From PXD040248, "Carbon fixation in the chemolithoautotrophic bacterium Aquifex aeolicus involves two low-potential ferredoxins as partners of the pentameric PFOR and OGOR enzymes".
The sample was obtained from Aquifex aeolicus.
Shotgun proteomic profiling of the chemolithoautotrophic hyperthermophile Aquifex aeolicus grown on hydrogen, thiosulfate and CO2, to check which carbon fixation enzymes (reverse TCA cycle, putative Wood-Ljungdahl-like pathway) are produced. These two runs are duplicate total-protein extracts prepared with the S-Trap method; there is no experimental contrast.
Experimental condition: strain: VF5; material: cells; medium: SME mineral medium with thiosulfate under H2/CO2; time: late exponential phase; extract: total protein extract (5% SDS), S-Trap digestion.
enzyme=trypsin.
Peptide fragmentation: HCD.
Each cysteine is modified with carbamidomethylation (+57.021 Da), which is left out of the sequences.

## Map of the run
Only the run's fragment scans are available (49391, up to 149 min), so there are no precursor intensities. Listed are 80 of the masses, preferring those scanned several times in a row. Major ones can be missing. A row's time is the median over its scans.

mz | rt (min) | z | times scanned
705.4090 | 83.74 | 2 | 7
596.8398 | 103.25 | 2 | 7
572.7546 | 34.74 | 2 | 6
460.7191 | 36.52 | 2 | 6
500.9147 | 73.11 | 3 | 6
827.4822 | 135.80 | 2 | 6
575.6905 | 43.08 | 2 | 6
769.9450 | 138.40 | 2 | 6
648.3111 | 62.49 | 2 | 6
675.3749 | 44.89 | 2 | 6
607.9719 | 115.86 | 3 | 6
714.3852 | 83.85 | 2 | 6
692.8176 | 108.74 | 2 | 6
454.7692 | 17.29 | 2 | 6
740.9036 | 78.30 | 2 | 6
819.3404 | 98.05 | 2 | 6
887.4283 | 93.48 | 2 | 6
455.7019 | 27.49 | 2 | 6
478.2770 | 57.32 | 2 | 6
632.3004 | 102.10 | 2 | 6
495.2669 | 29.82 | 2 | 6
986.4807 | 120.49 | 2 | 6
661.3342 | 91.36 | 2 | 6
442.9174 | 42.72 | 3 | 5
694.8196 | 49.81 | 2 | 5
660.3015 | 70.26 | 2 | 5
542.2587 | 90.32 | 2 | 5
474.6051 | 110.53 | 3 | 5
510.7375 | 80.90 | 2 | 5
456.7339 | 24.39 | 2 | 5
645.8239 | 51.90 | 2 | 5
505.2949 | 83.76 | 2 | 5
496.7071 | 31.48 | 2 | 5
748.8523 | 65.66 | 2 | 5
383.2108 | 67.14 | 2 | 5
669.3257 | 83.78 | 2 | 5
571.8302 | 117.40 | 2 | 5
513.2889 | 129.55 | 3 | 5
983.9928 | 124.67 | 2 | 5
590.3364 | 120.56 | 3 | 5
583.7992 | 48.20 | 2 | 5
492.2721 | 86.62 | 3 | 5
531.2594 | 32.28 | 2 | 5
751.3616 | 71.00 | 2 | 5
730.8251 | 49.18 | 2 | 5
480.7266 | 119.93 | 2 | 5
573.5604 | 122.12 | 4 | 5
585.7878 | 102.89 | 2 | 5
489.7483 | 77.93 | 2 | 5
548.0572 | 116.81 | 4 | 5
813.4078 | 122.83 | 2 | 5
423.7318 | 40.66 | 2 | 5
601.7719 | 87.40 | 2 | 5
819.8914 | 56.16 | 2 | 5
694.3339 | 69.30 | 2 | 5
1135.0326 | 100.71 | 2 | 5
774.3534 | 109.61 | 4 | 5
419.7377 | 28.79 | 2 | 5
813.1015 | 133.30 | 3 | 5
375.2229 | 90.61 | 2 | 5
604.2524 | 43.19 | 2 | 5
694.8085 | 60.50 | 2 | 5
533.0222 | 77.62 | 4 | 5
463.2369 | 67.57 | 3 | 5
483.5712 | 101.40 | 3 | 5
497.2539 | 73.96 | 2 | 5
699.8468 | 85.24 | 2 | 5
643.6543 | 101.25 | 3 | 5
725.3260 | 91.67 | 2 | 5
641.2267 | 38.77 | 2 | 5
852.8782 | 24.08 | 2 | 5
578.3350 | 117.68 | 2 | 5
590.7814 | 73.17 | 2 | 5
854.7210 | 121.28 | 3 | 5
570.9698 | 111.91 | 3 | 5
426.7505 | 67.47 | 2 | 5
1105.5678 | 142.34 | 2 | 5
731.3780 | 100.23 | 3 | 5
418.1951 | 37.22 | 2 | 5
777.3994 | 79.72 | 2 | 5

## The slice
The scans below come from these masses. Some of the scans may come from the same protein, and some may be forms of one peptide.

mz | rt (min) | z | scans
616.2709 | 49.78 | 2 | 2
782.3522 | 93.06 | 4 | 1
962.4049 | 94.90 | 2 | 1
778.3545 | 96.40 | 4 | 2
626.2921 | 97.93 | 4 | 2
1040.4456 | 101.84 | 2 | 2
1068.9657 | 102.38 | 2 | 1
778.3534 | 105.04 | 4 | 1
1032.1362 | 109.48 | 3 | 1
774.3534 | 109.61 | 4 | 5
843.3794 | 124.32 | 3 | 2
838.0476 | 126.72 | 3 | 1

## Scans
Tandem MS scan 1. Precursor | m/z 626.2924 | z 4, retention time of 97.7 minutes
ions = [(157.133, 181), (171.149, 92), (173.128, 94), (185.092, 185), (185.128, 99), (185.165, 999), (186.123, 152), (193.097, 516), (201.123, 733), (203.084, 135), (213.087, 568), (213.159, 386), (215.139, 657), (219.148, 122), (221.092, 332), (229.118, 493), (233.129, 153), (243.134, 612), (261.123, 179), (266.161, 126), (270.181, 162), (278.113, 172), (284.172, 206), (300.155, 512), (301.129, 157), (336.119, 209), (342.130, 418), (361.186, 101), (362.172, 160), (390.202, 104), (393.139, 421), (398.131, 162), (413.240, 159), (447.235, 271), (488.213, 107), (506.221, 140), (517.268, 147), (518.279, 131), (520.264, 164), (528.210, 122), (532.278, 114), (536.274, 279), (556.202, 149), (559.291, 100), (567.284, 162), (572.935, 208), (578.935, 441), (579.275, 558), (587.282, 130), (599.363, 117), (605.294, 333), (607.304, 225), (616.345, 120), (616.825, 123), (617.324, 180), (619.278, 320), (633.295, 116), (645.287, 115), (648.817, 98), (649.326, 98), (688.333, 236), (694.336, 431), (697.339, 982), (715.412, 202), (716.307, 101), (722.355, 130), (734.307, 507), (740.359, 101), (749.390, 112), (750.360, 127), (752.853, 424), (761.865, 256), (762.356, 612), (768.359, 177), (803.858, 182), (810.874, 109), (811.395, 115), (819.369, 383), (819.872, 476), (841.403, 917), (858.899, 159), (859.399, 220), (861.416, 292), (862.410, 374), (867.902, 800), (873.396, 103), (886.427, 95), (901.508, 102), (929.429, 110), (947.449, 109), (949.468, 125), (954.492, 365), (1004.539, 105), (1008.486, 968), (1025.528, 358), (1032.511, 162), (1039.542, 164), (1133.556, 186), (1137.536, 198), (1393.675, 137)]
Candidate sequences: {"VIGYGDYPDEPYTGIKN(deam)GDYHK": 0.98}
Peak identities:
185.165 → a2
213.159 → b2
266.161 → y2-18
270.181 → b3
278.113 → int. GYG
284.172 → y2
336.119 → int. YGD
342.130 → int. PDE
362.172 → int. PYT
393.139 → int. GYGD
447.235 → y3
532.278 → int. PYTGI
567.284 → y10(2+)
578.935 → y15(3+)
587.282 → b6-18
605.294 → b6
619.278 → y5
633.295 → y16(3+)
648.817 → y11(2+)
688.333 → y12-18(2+)
697.339 → y12(2+)
716.307 → y6-18
734.307 → y6
740.359 → a7
752.853 → y13-18(2+)
761.865 → y13(2+)
768.359 → b7
810.874 → y14-17(2+)
819.369 → y14(2+)
819.872 → y14(2+) 13C
858.899 → y15-18(2+)
859.399 → y15-17(2+)
862.410 → y7
867.902 → y15(2+)
1032.511 → y9
1133.556 → y10
1393.675 → y12

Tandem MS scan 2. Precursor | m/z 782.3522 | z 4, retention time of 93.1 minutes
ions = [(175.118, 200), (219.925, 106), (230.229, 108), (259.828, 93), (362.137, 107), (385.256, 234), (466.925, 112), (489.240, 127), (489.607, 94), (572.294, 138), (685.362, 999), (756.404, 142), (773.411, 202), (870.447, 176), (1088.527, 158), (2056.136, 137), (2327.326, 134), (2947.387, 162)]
Candidate sequences: {"NPHPHYIVGGVNCSISM(ox)DDM(ox)NAPVNAER": 0.55}
Peak identities:
175.118 → y1
489.240 → y4
685.362 → y6
756.404 → y7
870.447 → y8

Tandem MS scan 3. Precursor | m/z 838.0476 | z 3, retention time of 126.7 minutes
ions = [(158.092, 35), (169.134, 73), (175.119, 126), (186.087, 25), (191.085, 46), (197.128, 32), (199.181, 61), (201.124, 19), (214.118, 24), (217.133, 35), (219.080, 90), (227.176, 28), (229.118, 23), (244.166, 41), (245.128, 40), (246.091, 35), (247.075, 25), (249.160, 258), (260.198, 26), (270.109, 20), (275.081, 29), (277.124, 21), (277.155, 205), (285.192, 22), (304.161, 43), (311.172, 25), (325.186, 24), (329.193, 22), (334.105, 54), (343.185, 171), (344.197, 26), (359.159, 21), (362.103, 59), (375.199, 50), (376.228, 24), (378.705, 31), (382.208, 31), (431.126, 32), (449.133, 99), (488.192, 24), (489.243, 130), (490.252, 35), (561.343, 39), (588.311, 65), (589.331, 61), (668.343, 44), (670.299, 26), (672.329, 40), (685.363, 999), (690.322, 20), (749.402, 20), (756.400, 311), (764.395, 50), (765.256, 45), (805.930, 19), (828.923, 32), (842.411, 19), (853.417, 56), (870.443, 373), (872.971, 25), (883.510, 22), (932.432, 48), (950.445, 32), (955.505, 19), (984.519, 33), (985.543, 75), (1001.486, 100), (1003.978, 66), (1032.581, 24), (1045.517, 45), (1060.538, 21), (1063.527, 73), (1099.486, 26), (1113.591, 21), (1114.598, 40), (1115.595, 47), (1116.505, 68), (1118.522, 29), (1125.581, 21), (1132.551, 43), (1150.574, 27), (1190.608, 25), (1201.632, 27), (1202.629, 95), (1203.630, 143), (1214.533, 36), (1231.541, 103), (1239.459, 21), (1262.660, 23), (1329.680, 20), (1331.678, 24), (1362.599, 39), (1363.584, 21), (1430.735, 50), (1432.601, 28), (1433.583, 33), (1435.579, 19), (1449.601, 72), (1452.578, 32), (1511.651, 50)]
Candidate sequences: {"YIVGGVNCSISMDDMNAPVNAER": 0.99}
Peak identities:
158.092 → y1-17
169.134 → int. PV-28
175.119 → y1
186.087 → int. NA
191.085 → int. SM-28
197.128 → int. PV
201.124 → int. SI
214.118 → int. VN
219.080 → int. SM
246.091 → int. MN
247.075 → int. MD
249.160 → a2
275.081 → int. NC
277.155 → b2
304.161 → y2
311.172 → int. PVN
334.105 → int. SMD
343.185 → y6(2+)
362.103 → int. MDD
375.199 → y3
376.228 → b3
378.705 → y7(2+)
382.208 → int. NAPV
449.133 → int. SMDD
489.243 → y4
561.343 → a6
588.311 → y5
589.331 → b6
668.343 → y6-17
685.363 → y6
756.400 → y7
853.417 → y8-17
870.443 → y8
932.432 → b9-18
950.445 → b9
1001.486 → y9
1045.517 → b10-18
1063.527 → b10
1099.486 → y10-17
1116.505 → y10
1132.551 → b11-18
1231.541 → y11
1449.601 → y13
1511.651 → b14

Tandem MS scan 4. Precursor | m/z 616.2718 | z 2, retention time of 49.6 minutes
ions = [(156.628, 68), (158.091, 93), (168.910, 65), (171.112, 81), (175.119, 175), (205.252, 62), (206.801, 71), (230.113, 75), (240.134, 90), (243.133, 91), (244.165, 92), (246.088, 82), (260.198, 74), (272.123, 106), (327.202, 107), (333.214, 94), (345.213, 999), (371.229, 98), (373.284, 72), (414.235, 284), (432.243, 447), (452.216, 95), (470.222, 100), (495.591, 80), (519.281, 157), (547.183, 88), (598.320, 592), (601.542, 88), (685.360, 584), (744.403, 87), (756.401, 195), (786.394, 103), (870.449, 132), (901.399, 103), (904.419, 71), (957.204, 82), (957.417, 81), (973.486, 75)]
Against scan 3, this peptide measures about 1280.59 Da lighter. Shared peaks include that scan's y1, y6, y7 and y8.
Candidate sequences: {"DDMNAPVNAER": 0.90}
Peak identities:
158.091 → y1-17
175.119 → y1
547.183 → b5
685.360 → y6
756.401 → y7
870.449 → y8

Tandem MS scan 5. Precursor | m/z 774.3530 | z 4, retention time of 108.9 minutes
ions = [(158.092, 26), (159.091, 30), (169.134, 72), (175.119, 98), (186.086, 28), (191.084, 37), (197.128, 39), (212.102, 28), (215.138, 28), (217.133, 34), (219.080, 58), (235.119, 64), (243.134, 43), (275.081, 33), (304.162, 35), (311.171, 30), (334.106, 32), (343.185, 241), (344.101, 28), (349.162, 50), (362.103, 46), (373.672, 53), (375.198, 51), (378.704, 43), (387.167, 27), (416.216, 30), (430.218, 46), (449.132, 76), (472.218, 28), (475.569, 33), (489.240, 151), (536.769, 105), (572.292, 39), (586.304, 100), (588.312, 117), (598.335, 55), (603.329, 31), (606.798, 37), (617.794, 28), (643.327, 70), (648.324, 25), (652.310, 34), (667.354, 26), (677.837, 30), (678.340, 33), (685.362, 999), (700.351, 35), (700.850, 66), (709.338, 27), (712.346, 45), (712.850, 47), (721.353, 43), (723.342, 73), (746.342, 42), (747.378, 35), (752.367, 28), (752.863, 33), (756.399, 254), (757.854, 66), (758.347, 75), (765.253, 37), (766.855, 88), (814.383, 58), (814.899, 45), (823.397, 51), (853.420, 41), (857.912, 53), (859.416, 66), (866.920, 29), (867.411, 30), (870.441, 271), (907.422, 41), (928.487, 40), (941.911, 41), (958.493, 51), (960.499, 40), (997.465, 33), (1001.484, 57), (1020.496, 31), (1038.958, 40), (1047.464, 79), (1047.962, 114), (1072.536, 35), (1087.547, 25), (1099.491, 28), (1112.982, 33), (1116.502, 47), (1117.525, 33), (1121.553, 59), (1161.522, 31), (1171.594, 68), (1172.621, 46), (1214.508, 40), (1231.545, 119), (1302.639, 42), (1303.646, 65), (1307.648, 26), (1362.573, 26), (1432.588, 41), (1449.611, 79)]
Compared with scan 3, this peptide measures about 582.26 Da heavier. Recurring here: scan 3's y6(2+), y7, y7(2+), y8, y9, y10, y11 and y13. Shifted by that mass: scan 3's b2 to 859.416 (b7 here), b3 to 958.493 (b8 here), b6 to 1171.594 (b11 here).
Candidate sequences: {"NPHPHYIVGGVNCSISMDDMNAPVNAER": 0.99}
Peak identities:
158.092 → y1-17
169.134 → int. PV-28
175.119 → y1
186.086 → int. NA
191.084 → int. SM-28
197.128 → int. PV
212.102 → b2
219.080 → int. SM
235.119 → int. PH
275.081 → int. NC
304.162 → y2
311.171 → int. PVN
334.106 → int. SMD
343.185 → y6(2+)
349.162 → b3
362.103 → int. MDD
373.672 → b6(2+)
375.198 → y3
378.704 → y7(2+)
430.218 → b7(2+)
449.132 → int. SMDD
472.218 → y4-17
489.240 → y4
536.769 → b10(2+)
586.304 → b11(2+)
588.312 → y5
643.327 → b12(2+)
667.354 → y6-18
685.362 → y6
723.342 → b13(2+)
746.342 → b6
756.399 → y7
757.854 → b14-18(2+)
758.347 → b14-17(2+)
766.855 → b14(2+)
814.383 → b15-18(2+)
823.397 → b15(2+)
853.420 → y8-17
857.912 → b16-18(2+)
859.416 → b7
866.920 → b16(2+)
870.441 → y8
958.493 → b8
1001.484 → y9
1038.958 → b19-17(2+)
1047.464 → b19(2+)
1047.962 → b19(2+) 13C
1072.536 → b10
1099.491 → y10-17
1112.982 → b20(2+)
1116.502 → y10
1171.594 → b11
1214.508 → y11-17
1231.545 → y11
1362.573 → y12
1432.588 → y13-17
1449.611 → y13

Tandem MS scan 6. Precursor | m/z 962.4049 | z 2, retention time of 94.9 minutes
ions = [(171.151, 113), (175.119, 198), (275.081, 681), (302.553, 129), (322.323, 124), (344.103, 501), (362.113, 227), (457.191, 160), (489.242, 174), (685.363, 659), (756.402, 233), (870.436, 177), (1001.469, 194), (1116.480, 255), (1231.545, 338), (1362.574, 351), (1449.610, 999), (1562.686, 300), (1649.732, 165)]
Against scan 3, the neutral mass is about 588.33 Da lighter. Recurring here: scan 3's y1, y4, y6, y7, y8, y9, y11 and y13. Shifted by that mass: scan 3's b9 to 362.113 (b3 here).
Candidate sequences: {"NCSISMDDMNAPVNAER": 0.99}
Peak identities:
175.119 → y1
275.081 → b2
344.103 → b3-18
362.113 → b3
457.191 → b4-18
489.242 → y4
685.363 → y6
756.402 → y7
870.436 → y8
1001.469 → y9
1231.545 → y11
1362.574 → y12
1449.610 → y13
1562.686 → y14
1649.732 → y15

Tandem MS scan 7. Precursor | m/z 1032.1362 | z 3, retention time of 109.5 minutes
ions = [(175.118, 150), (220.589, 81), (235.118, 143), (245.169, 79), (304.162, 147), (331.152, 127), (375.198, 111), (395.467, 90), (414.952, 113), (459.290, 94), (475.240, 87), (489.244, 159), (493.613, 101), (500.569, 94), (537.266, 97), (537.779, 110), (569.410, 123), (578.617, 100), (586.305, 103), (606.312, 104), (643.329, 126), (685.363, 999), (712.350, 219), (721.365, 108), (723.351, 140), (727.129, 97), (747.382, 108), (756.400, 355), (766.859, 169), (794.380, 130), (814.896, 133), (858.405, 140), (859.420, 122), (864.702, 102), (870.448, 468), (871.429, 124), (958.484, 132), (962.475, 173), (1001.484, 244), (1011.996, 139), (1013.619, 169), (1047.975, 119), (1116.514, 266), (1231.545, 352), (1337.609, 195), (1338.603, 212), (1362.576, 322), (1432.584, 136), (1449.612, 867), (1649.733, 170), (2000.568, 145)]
Same neutral mass as scan 5, in a different charge state. The peaks in common include that scan's y6, y7, y8, y9, y10, y11, y12 and y13.
Candidate sequences: {"NPHPHYIVGGVNCSISMDDMNAPVNAER": 0.99}
Peak identities:
175.118 → y1
235.118 → int. PH
304.162 → y2
331.152 → b3-18
375.198 → y3
489.244 → y4
586.305 → b11(2+)
643.329 → b12(2+)
685.363 → y6
723.351 → b13(2+)
756.400 → y7
766.859 → b14(2+)
814.896 → b15-17(2+)
858.405 → b16-17(2+)
859.420 → b7
870.448 → y8
958.484 → b8
1001.484 → y9
1116.514 → y10
1231.545 → y11
1362.576 → y12
1432.584 → y13-17
1449.612 → y13
1649.733 → y15

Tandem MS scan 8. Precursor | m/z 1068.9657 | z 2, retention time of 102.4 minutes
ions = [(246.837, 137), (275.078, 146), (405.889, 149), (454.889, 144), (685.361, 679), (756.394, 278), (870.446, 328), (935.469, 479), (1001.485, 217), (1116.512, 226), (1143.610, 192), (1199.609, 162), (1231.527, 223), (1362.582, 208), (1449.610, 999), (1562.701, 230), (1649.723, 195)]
Relative to scan 6, the neutral mass is about 213.12 Da heavier. The peaks in common include that scan's y7, y8, y9, y11, y12, y13, y14 and y15.
Candidate sequences: {"GGVNCSISMDDMNAPVNAER": 0.90}
Peak identities:
685.361 → y6
756.394 → y7
870.446 → y8
1001.485 → y9
1116.512 → y10
1231.527 → y11
1362.582 → y12
1449.610 → y13
1562.701 → y14
1649.723 → y15

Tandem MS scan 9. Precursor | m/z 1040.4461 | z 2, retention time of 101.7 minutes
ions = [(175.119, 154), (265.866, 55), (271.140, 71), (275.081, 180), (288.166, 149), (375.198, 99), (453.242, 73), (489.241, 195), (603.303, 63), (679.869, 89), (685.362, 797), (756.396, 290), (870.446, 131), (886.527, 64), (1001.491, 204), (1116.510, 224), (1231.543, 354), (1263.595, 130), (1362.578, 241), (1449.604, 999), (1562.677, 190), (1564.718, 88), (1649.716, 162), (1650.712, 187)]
Relative to scan 8, the neutral mass is about 57.04 Da lighter. Shared peaks include scan 8's y8, y9, y10, y11, y12, y13, y14 and y15.
Candidate sequences: {"GVNCSISMDDMNAPVNAER": 0.99}
Peak identities:
175.119 → y1
271.140 → b3
275.081 → int. NC
375.198 → y3
489.241 → y4
685.362 → y6
756.396 → y7
870.446 → y8
1001.491 → y9
1116.510 → y10
1231.543 → y11
1362.578 → y12
1449.604 → y13
1562.677 → y14
1649.716 → y15
1650.712 → y15 13C

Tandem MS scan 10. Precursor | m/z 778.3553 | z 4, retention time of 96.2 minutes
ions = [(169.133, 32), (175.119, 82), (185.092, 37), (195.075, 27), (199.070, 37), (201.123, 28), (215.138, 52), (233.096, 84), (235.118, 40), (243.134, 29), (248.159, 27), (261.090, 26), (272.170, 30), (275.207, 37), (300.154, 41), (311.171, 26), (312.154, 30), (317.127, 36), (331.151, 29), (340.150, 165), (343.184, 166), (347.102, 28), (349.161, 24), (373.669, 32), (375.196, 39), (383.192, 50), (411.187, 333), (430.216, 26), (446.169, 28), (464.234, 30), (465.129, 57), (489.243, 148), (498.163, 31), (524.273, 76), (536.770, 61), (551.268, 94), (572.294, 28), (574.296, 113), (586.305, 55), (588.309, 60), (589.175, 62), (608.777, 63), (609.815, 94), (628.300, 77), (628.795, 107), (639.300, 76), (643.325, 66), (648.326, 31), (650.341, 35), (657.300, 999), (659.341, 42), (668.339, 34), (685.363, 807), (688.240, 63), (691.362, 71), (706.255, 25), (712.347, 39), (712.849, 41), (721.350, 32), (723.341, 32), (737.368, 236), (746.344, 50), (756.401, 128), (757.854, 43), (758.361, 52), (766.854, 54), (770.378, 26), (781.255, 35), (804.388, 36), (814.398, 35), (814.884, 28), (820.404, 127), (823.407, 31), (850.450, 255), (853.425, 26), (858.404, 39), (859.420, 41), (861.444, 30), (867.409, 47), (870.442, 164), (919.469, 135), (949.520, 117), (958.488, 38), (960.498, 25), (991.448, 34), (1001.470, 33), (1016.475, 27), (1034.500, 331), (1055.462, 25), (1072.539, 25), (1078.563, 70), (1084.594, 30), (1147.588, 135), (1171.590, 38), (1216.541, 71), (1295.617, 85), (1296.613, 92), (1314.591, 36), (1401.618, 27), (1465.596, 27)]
Relative to scan 7, this peptide measures about 16.01 Da heavier. Recurring here: that scan's b14(2+), y1, y3, y4, y6, y7, y8 and y9. Moved by the same mass: that scan's y13 to 1465.596.
Candidate sequences: {"NPHPHYIVGGVNCSISM(ox)DDMNAPVNAER": 0.95}
Peak identities:
175.119 → y1
195.075 → b2-17
311.171 → int. PVN
317.127 → int. MNA
331.151 → b3-18
343.184 → y6(2+)
349.161 → b3
373.669 → b6(2+)
375.196 → y3
430.216 → b7(2+)
465.129 → int. SM(ox)DD
489.243 → y4
536.770 → b10(2+)
586.305 → b11(2+)
588.309 → y5
643.325 → b12(2+)
668.339 → y6-17
685.363 → y6
723.341 → b13(2+)
746.344 → b6
756.401 → y7
757.854 → b14-18(2+)
758.361 → b14-18(2+) 13C
766.854 → b14(2+)
814.398 → b15-18(2+)
814.884 → b15-17(2+)
823.407 → b15(2+)
853.425 → y8-17
858.404 → b16-17(2+)
859.420 → b7
870.442 → y8
958.488 → b8
1001.470 → y9
1055.462 → b19(2+)
1072.539 → b10
1171.590 → b11
1465.596 → y13
Likely interfering peptide: EMGCEVISVSTDTK (2+), giving y2 248.159, b2 261.090, y4 464.234, y5 551.268, b6 706.255, y7 737.368, y8 850.450, y9 949.520, y10 1078.563, y12 1295.617

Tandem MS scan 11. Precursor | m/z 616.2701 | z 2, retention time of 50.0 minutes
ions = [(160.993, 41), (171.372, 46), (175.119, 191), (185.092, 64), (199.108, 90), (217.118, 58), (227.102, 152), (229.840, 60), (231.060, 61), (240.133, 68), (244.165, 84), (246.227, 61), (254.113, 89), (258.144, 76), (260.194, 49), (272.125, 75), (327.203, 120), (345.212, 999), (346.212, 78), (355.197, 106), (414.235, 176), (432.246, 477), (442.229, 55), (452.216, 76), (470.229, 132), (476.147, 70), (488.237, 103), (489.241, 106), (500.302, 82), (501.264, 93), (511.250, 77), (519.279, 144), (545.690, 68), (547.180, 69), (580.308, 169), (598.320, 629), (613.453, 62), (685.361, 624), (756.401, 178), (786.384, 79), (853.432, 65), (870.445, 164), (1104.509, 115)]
The same precursor as scan 4 and at about the same time. Shared peaks include that scan's b5, y1, y6, y7 and y8.
Candidate sequences: {"DDMNAPVNAER": 0.99}
Peak identities:
175.119 → y1
231.060 → b2
476.147 → b4
489.241 → y4
511.250 → int. PVNAE
547.180 → b5
685.361 → y6
756.401 → y7
870.445 → y8

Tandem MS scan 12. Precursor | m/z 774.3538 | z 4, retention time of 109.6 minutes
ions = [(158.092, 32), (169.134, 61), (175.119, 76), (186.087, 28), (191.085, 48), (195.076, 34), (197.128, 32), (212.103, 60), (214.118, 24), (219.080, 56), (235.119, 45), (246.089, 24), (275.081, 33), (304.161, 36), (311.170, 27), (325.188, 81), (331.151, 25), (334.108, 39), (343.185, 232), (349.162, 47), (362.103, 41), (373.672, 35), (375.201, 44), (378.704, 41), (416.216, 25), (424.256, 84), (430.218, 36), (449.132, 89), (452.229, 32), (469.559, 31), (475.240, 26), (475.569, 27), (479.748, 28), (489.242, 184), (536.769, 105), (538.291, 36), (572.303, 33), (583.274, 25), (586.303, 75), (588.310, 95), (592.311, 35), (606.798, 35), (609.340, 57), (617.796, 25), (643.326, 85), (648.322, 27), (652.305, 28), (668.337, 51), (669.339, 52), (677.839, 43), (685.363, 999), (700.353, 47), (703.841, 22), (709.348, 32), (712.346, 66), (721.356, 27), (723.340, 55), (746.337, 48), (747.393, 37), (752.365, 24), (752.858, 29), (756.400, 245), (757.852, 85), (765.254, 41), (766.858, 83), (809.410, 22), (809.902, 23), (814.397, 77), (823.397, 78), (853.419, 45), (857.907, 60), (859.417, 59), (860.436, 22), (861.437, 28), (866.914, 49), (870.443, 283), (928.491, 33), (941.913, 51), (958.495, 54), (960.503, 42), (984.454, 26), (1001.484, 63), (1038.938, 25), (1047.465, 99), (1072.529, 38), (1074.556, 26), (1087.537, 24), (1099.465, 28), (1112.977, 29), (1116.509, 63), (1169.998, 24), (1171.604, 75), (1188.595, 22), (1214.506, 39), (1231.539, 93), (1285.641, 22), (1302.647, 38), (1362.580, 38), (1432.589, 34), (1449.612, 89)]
Same neutral mass as scan 7, in a different charge state and at about the same time. Recurring here: scan 7's y6, y7, y8, y9, y10, y11, y12 and y13.
Candidate sequences: {"NPHPHYIVGGVNCSISMDDMNAPVNAER": 0.99}
Peak identities:
158.092 → y1-17
169.134 → int. PV-28
175.119 → y1
186.087 → int. NA
191.085 → int. SM-28
195.076 → b2-17
197.128 → int. PV
212.103 → b2
214.118 → int. VN
219.080 → int. SM
235.119 → int. PH
246.089 → int. MN
275.081 → int. NC
304.161 → y2
311.170 → int. PVN
331.151 → b3-18
334.108 → int. SMD
343.185 → y6(2+)
349.162 → b3
362.103 → int. MDD
373.672 → b6(2+)
375.201 → y3
378.704 → y7(2+)
430.218 → b7(2+)
449.132 → int. SMDD
479.748 → b8(2+)
489.242 → y4
536.769 → b10(2+)
583.274 → b5
586.303 → b11(2+)
588.310 → y5
643.326 → b12(2+)
668.337 → y6-17
685.363 → y6
723.340 → b13(2+)
746.337 → b6
756.400 → y7
757.852 → b14-18(2+)
766.858 → b14(2+)
814.397 → b15-18(2+)
823.397 → b15(2+)
853.419 → y8-17
857.907 → b16-18(2+)
859.417 → b7
866.914 → b16(2+)
870.443 → y8
958.495 → b8
984.454 → y9-17
1001.484 → y9
1047.465 → b19(2+)
1072.529 → b10
1112.977 → b20(2+)
1116.509 → y10
1169.998 → b21(2+)
1171.604 → b11
1214.506 → y11-17
1231.539 → y11
1285.641 → b12
1362.580 → y12
1432.589 → y13-17
1449.612 → y13

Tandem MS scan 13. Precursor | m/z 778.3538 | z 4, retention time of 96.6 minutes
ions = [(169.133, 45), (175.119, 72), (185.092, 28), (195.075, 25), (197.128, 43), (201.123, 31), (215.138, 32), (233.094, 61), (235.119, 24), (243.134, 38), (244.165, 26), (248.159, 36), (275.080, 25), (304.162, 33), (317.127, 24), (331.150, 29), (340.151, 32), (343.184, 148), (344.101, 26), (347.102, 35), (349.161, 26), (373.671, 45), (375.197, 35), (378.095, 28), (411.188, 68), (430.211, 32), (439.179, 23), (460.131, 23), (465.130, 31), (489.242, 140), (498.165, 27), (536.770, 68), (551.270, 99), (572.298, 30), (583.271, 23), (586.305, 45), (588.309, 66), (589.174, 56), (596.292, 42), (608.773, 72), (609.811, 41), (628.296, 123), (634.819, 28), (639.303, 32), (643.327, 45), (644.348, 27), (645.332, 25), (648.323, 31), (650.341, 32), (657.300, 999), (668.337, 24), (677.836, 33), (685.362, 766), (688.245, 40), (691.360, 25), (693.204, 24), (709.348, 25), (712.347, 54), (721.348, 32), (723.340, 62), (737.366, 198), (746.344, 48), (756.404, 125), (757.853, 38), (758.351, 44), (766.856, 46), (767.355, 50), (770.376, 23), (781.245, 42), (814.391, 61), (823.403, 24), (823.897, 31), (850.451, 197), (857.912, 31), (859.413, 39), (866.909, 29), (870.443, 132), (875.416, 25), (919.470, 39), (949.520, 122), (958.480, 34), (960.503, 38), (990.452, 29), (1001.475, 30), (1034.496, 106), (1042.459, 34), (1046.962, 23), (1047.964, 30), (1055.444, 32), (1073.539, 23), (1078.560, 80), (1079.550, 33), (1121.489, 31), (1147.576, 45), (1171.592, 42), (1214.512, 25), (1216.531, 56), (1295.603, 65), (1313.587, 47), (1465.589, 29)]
The same precursor as scan 10 and at about the same time. Recurring here: that scan's y4, y5, y6, y6(2+), y7, y8, y9 and y13.
Candidate sequences: {"NPHPHYIVGGVNCSISM(ox)DDMNAPVNAER": 0.95}
Peak identities:
175.119 → y1
195.075 → b2-17
304.162 → y2
317.127 → int. MNA
331.150 → b3-18
343.184 → y6(2+)
349.161 → b3
373.671 → b6(2+)
375.197 → y3
378.095 → int. M(ox)DD
430.211 → b7(2+)
465.130 → int. SM(ox)DD
489.242 → y4
536.770 → b10(2+)
583.271 → b5
586.305 → b11(2+)
588.309 → y5
634.819 → b12-17(2+)
643.327 → b12(2+)
668.337 → y6-17
685.362 → y6
723.340 → b13(2+)
746.344 → b6
756.404 → y7
757.853 → b14-18(2+)
758.351 → b14-17(2+)
766.856 → b14(2+)
767.355 → b14(2+) 13C
814.391 → b15-18(2+)
823.403 → b15(2+)
857.912 → b16-18(2+)
859.413 → b7
866.909 → b16(2+)
870.443 → y8
958.480 → b8
1001.475 → y9
1046.962 → b19-17(2+)
1055.444 → b19(2+)
1171.592 → b11
1214.512 → y11-17
1465.589 → y13

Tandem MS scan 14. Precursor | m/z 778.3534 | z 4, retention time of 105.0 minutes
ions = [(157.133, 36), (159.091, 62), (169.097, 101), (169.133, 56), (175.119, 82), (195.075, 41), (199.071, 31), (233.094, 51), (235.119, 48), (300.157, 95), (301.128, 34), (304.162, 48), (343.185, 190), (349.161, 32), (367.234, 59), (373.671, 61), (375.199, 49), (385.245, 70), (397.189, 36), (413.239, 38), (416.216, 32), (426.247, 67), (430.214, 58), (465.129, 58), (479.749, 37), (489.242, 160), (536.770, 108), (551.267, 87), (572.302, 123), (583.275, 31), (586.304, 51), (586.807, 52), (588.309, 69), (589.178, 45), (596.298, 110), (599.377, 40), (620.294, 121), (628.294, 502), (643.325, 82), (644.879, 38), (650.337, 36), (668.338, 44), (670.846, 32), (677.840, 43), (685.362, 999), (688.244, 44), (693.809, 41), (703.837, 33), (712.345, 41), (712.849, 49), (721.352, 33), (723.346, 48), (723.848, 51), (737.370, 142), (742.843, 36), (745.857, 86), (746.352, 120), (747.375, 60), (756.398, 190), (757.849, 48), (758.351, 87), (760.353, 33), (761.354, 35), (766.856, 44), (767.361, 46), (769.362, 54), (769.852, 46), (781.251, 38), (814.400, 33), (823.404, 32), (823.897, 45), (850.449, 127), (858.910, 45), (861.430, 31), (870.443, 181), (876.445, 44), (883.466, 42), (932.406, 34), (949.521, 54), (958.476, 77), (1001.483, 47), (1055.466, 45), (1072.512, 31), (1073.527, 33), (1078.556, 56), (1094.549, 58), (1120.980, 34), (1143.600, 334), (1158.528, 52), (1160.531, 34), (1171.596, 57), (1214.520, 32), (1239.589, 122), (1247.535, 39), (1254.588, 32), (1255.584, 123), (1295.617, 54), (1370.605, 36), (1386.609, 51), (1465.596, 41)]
The same precursor as scan 13, but 8 min later. Recurring here: scan 13's y4, y5, y6, y6(2+), y7, y8, y9 and y13.
Candidate sequences: {"NPHPHYIVGGVNCSISM(ox)DDMNAPVNAER": 0.90, "NPHPHYIVGGVNCSISMDDM(ox)NAPVNAER": 0.05}
Positional isomers that this scan does not fully resolve.
Peak identities for the leading candidate:
169.097 → int. AP
175.119 → y1
195.075 → b2-17
235.119 → int. PH
301.128 → int. HY
304.162 → y2
343.185 → y6(2+)
349.161 → b3
373.671 → b6(2+)
375.199 → y3
430.214 → b7(2+)
465.129 → int. SM(ox)DD
479.749 → b8(2+)
489.242 → y4
536.770 → b10(2+)
583.275 → b5
586.304 → b11(2+)
586.807 → b11(2+) 13C
588.309 → y5
643.325 → b12(2+)
668.338 → y6-17
685.362 → y6
723.346 → b13(2+)
723.848 → b13(2+) 13C
756.398 → y7
757.849 → b14-18(2+)
758.351 → b14-17(2+)
766.856 → b14(2+)
767.361 → b14(2+) 13C
814.400 → b15-18(2+)
823.404 → b15(2+)
870.443 → y8
1001.483 → y9
1055.466 → b19(2+)
1120.980 → b20(2+)
1143.600 → a11
1171.596 → b11
1214.520 → y11-17
1465.596 → y13

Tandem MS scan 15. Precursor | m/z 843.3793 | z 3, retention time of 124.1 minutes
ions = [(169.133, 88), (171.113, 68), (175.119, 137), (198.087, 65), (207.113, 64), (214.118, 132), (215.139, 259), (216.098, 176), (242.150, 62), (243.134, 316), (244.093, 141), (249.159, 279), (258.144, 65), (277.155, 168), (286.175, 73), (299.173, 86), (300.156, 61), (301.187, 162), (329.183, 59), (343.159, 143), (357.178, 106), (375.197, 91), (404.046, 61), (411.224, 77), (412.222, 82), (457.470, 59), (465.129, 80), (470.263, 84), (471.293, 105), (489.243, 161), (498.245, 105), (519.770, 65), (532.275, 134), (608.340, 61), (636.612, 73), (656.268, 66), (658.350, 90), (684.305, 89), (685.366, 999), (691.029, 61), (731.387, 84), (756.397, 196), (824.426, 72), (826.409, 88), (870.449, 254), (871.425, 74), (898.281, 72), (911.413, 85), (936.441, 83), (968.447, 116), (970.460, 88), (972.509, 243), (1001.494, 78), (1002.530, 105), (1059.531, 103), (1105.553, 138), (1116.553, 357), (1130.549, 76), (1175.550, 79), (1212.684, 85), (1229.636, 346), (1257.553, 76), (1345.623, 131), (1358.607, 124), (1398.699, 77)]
Relative to scan 3, the neutral mass is about 16.00 Da heavier. Recurring here: that scan's b2, y1, y3, y4, y6, y7, y8 and y9.
Candidate sequences: {"YIVGGVNCSISM(ox)DDMNAPVNAER": 0.80, "YIVGGVNCSISMDDM(ox)NAPVNAER": 0.10}
Positional isomers that this scan does not fully resolve.
Peak identities for the leading candidate:
175.119 → y1
214.118 → int. VGG
249.159 → a2
277.155 → b2
375.197 → y3
465.129 → int. SM(ox)DD
489.243 → y4
685.366 → y6
756.397 → y7
870.449 → y8
1001.494 → y9

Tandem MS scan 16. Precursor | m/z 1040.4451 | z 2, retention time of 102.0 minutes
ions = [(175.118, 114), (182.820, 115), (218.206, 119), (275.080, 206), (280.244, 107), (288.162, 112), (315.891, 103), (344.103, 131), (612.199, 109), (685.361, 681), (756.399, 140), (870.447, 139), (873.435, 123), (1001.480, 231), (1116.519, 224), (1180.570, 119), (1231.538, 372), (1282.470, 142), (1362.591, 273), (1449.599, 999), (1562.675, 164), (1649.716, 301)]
The same precursor as scan 9 and at about the same time. Shared peaks include that scan's y8, y9, y10, y11, y12, y13, y14 and y15.
Candidate sequences: {"GVNCSISMDDMNAPVNAER": 0.99}
Peak identities:
175.118 → y1
275.080 → int. NC
685.361 → y6
756.399 → y7
870.447 → y8
1001.480 → y9
1116.519 → y10
1231.538 → y11
1362.591 → y12
1449.599 → y13
1562.675 → y14
1649.716 → y15

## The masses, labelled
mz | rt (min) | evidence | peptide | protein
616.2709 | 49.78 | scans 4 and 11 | DDMNAPVNAER | mbhL1
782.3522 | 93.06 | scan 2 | NPHPHYIVGGVNCSISM(ox)DDM(ox)NAPVNAER (uncertain) | mbhL1, if the peptide is right
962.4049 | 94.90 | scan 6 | NCSISMDDMNAPVNAER | mbhL1
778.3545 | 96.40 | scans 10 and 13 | NPHPHYIVGGVNCSISM(ox)DDMNAPVNAER | mbhL1
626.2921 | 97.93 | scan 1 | VIGYGDYPDEPYTGIKN(deam)GDYHK | mbhL1
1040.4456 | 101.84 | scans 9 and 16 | GVNCSISMDDMNAPVNAER | mbhL1
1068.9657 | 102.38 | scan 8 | GGVNCSISMDDMNAPVNAER | mbhL1
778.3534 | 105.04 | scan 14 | NPHPHYIVGGVNCSISM(ox)DDMNAPVNAER (site uncertain) | mbhL1
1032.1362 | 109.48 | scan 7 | NPHPHYIVGGVNCSISMDDMNAPVNAER | mbhL1
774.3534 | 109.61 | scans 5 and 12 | NPHPHYIVGGVNCSISMDDMNAPVNAER | mbhL1
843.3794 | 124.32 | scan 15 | YIVGGVNCSISM(ox)DDMNAPVNAER (site uncertain) | mbhL1
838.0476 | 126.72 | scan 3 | YIVGGVNCSISMDDMNAPVNAER | mbhL1

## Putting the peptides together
- Scans 1, 3, 4, 5, 6, 7, 8, 9, 10, 11, 12, 13, 14, 15 and 16: 7 peptides of Hydrogenase large subunit (mbhL1, O66895). These scans cover residues 235-262 and 309-330 of its 633 residues. Scan 2 may belong here too.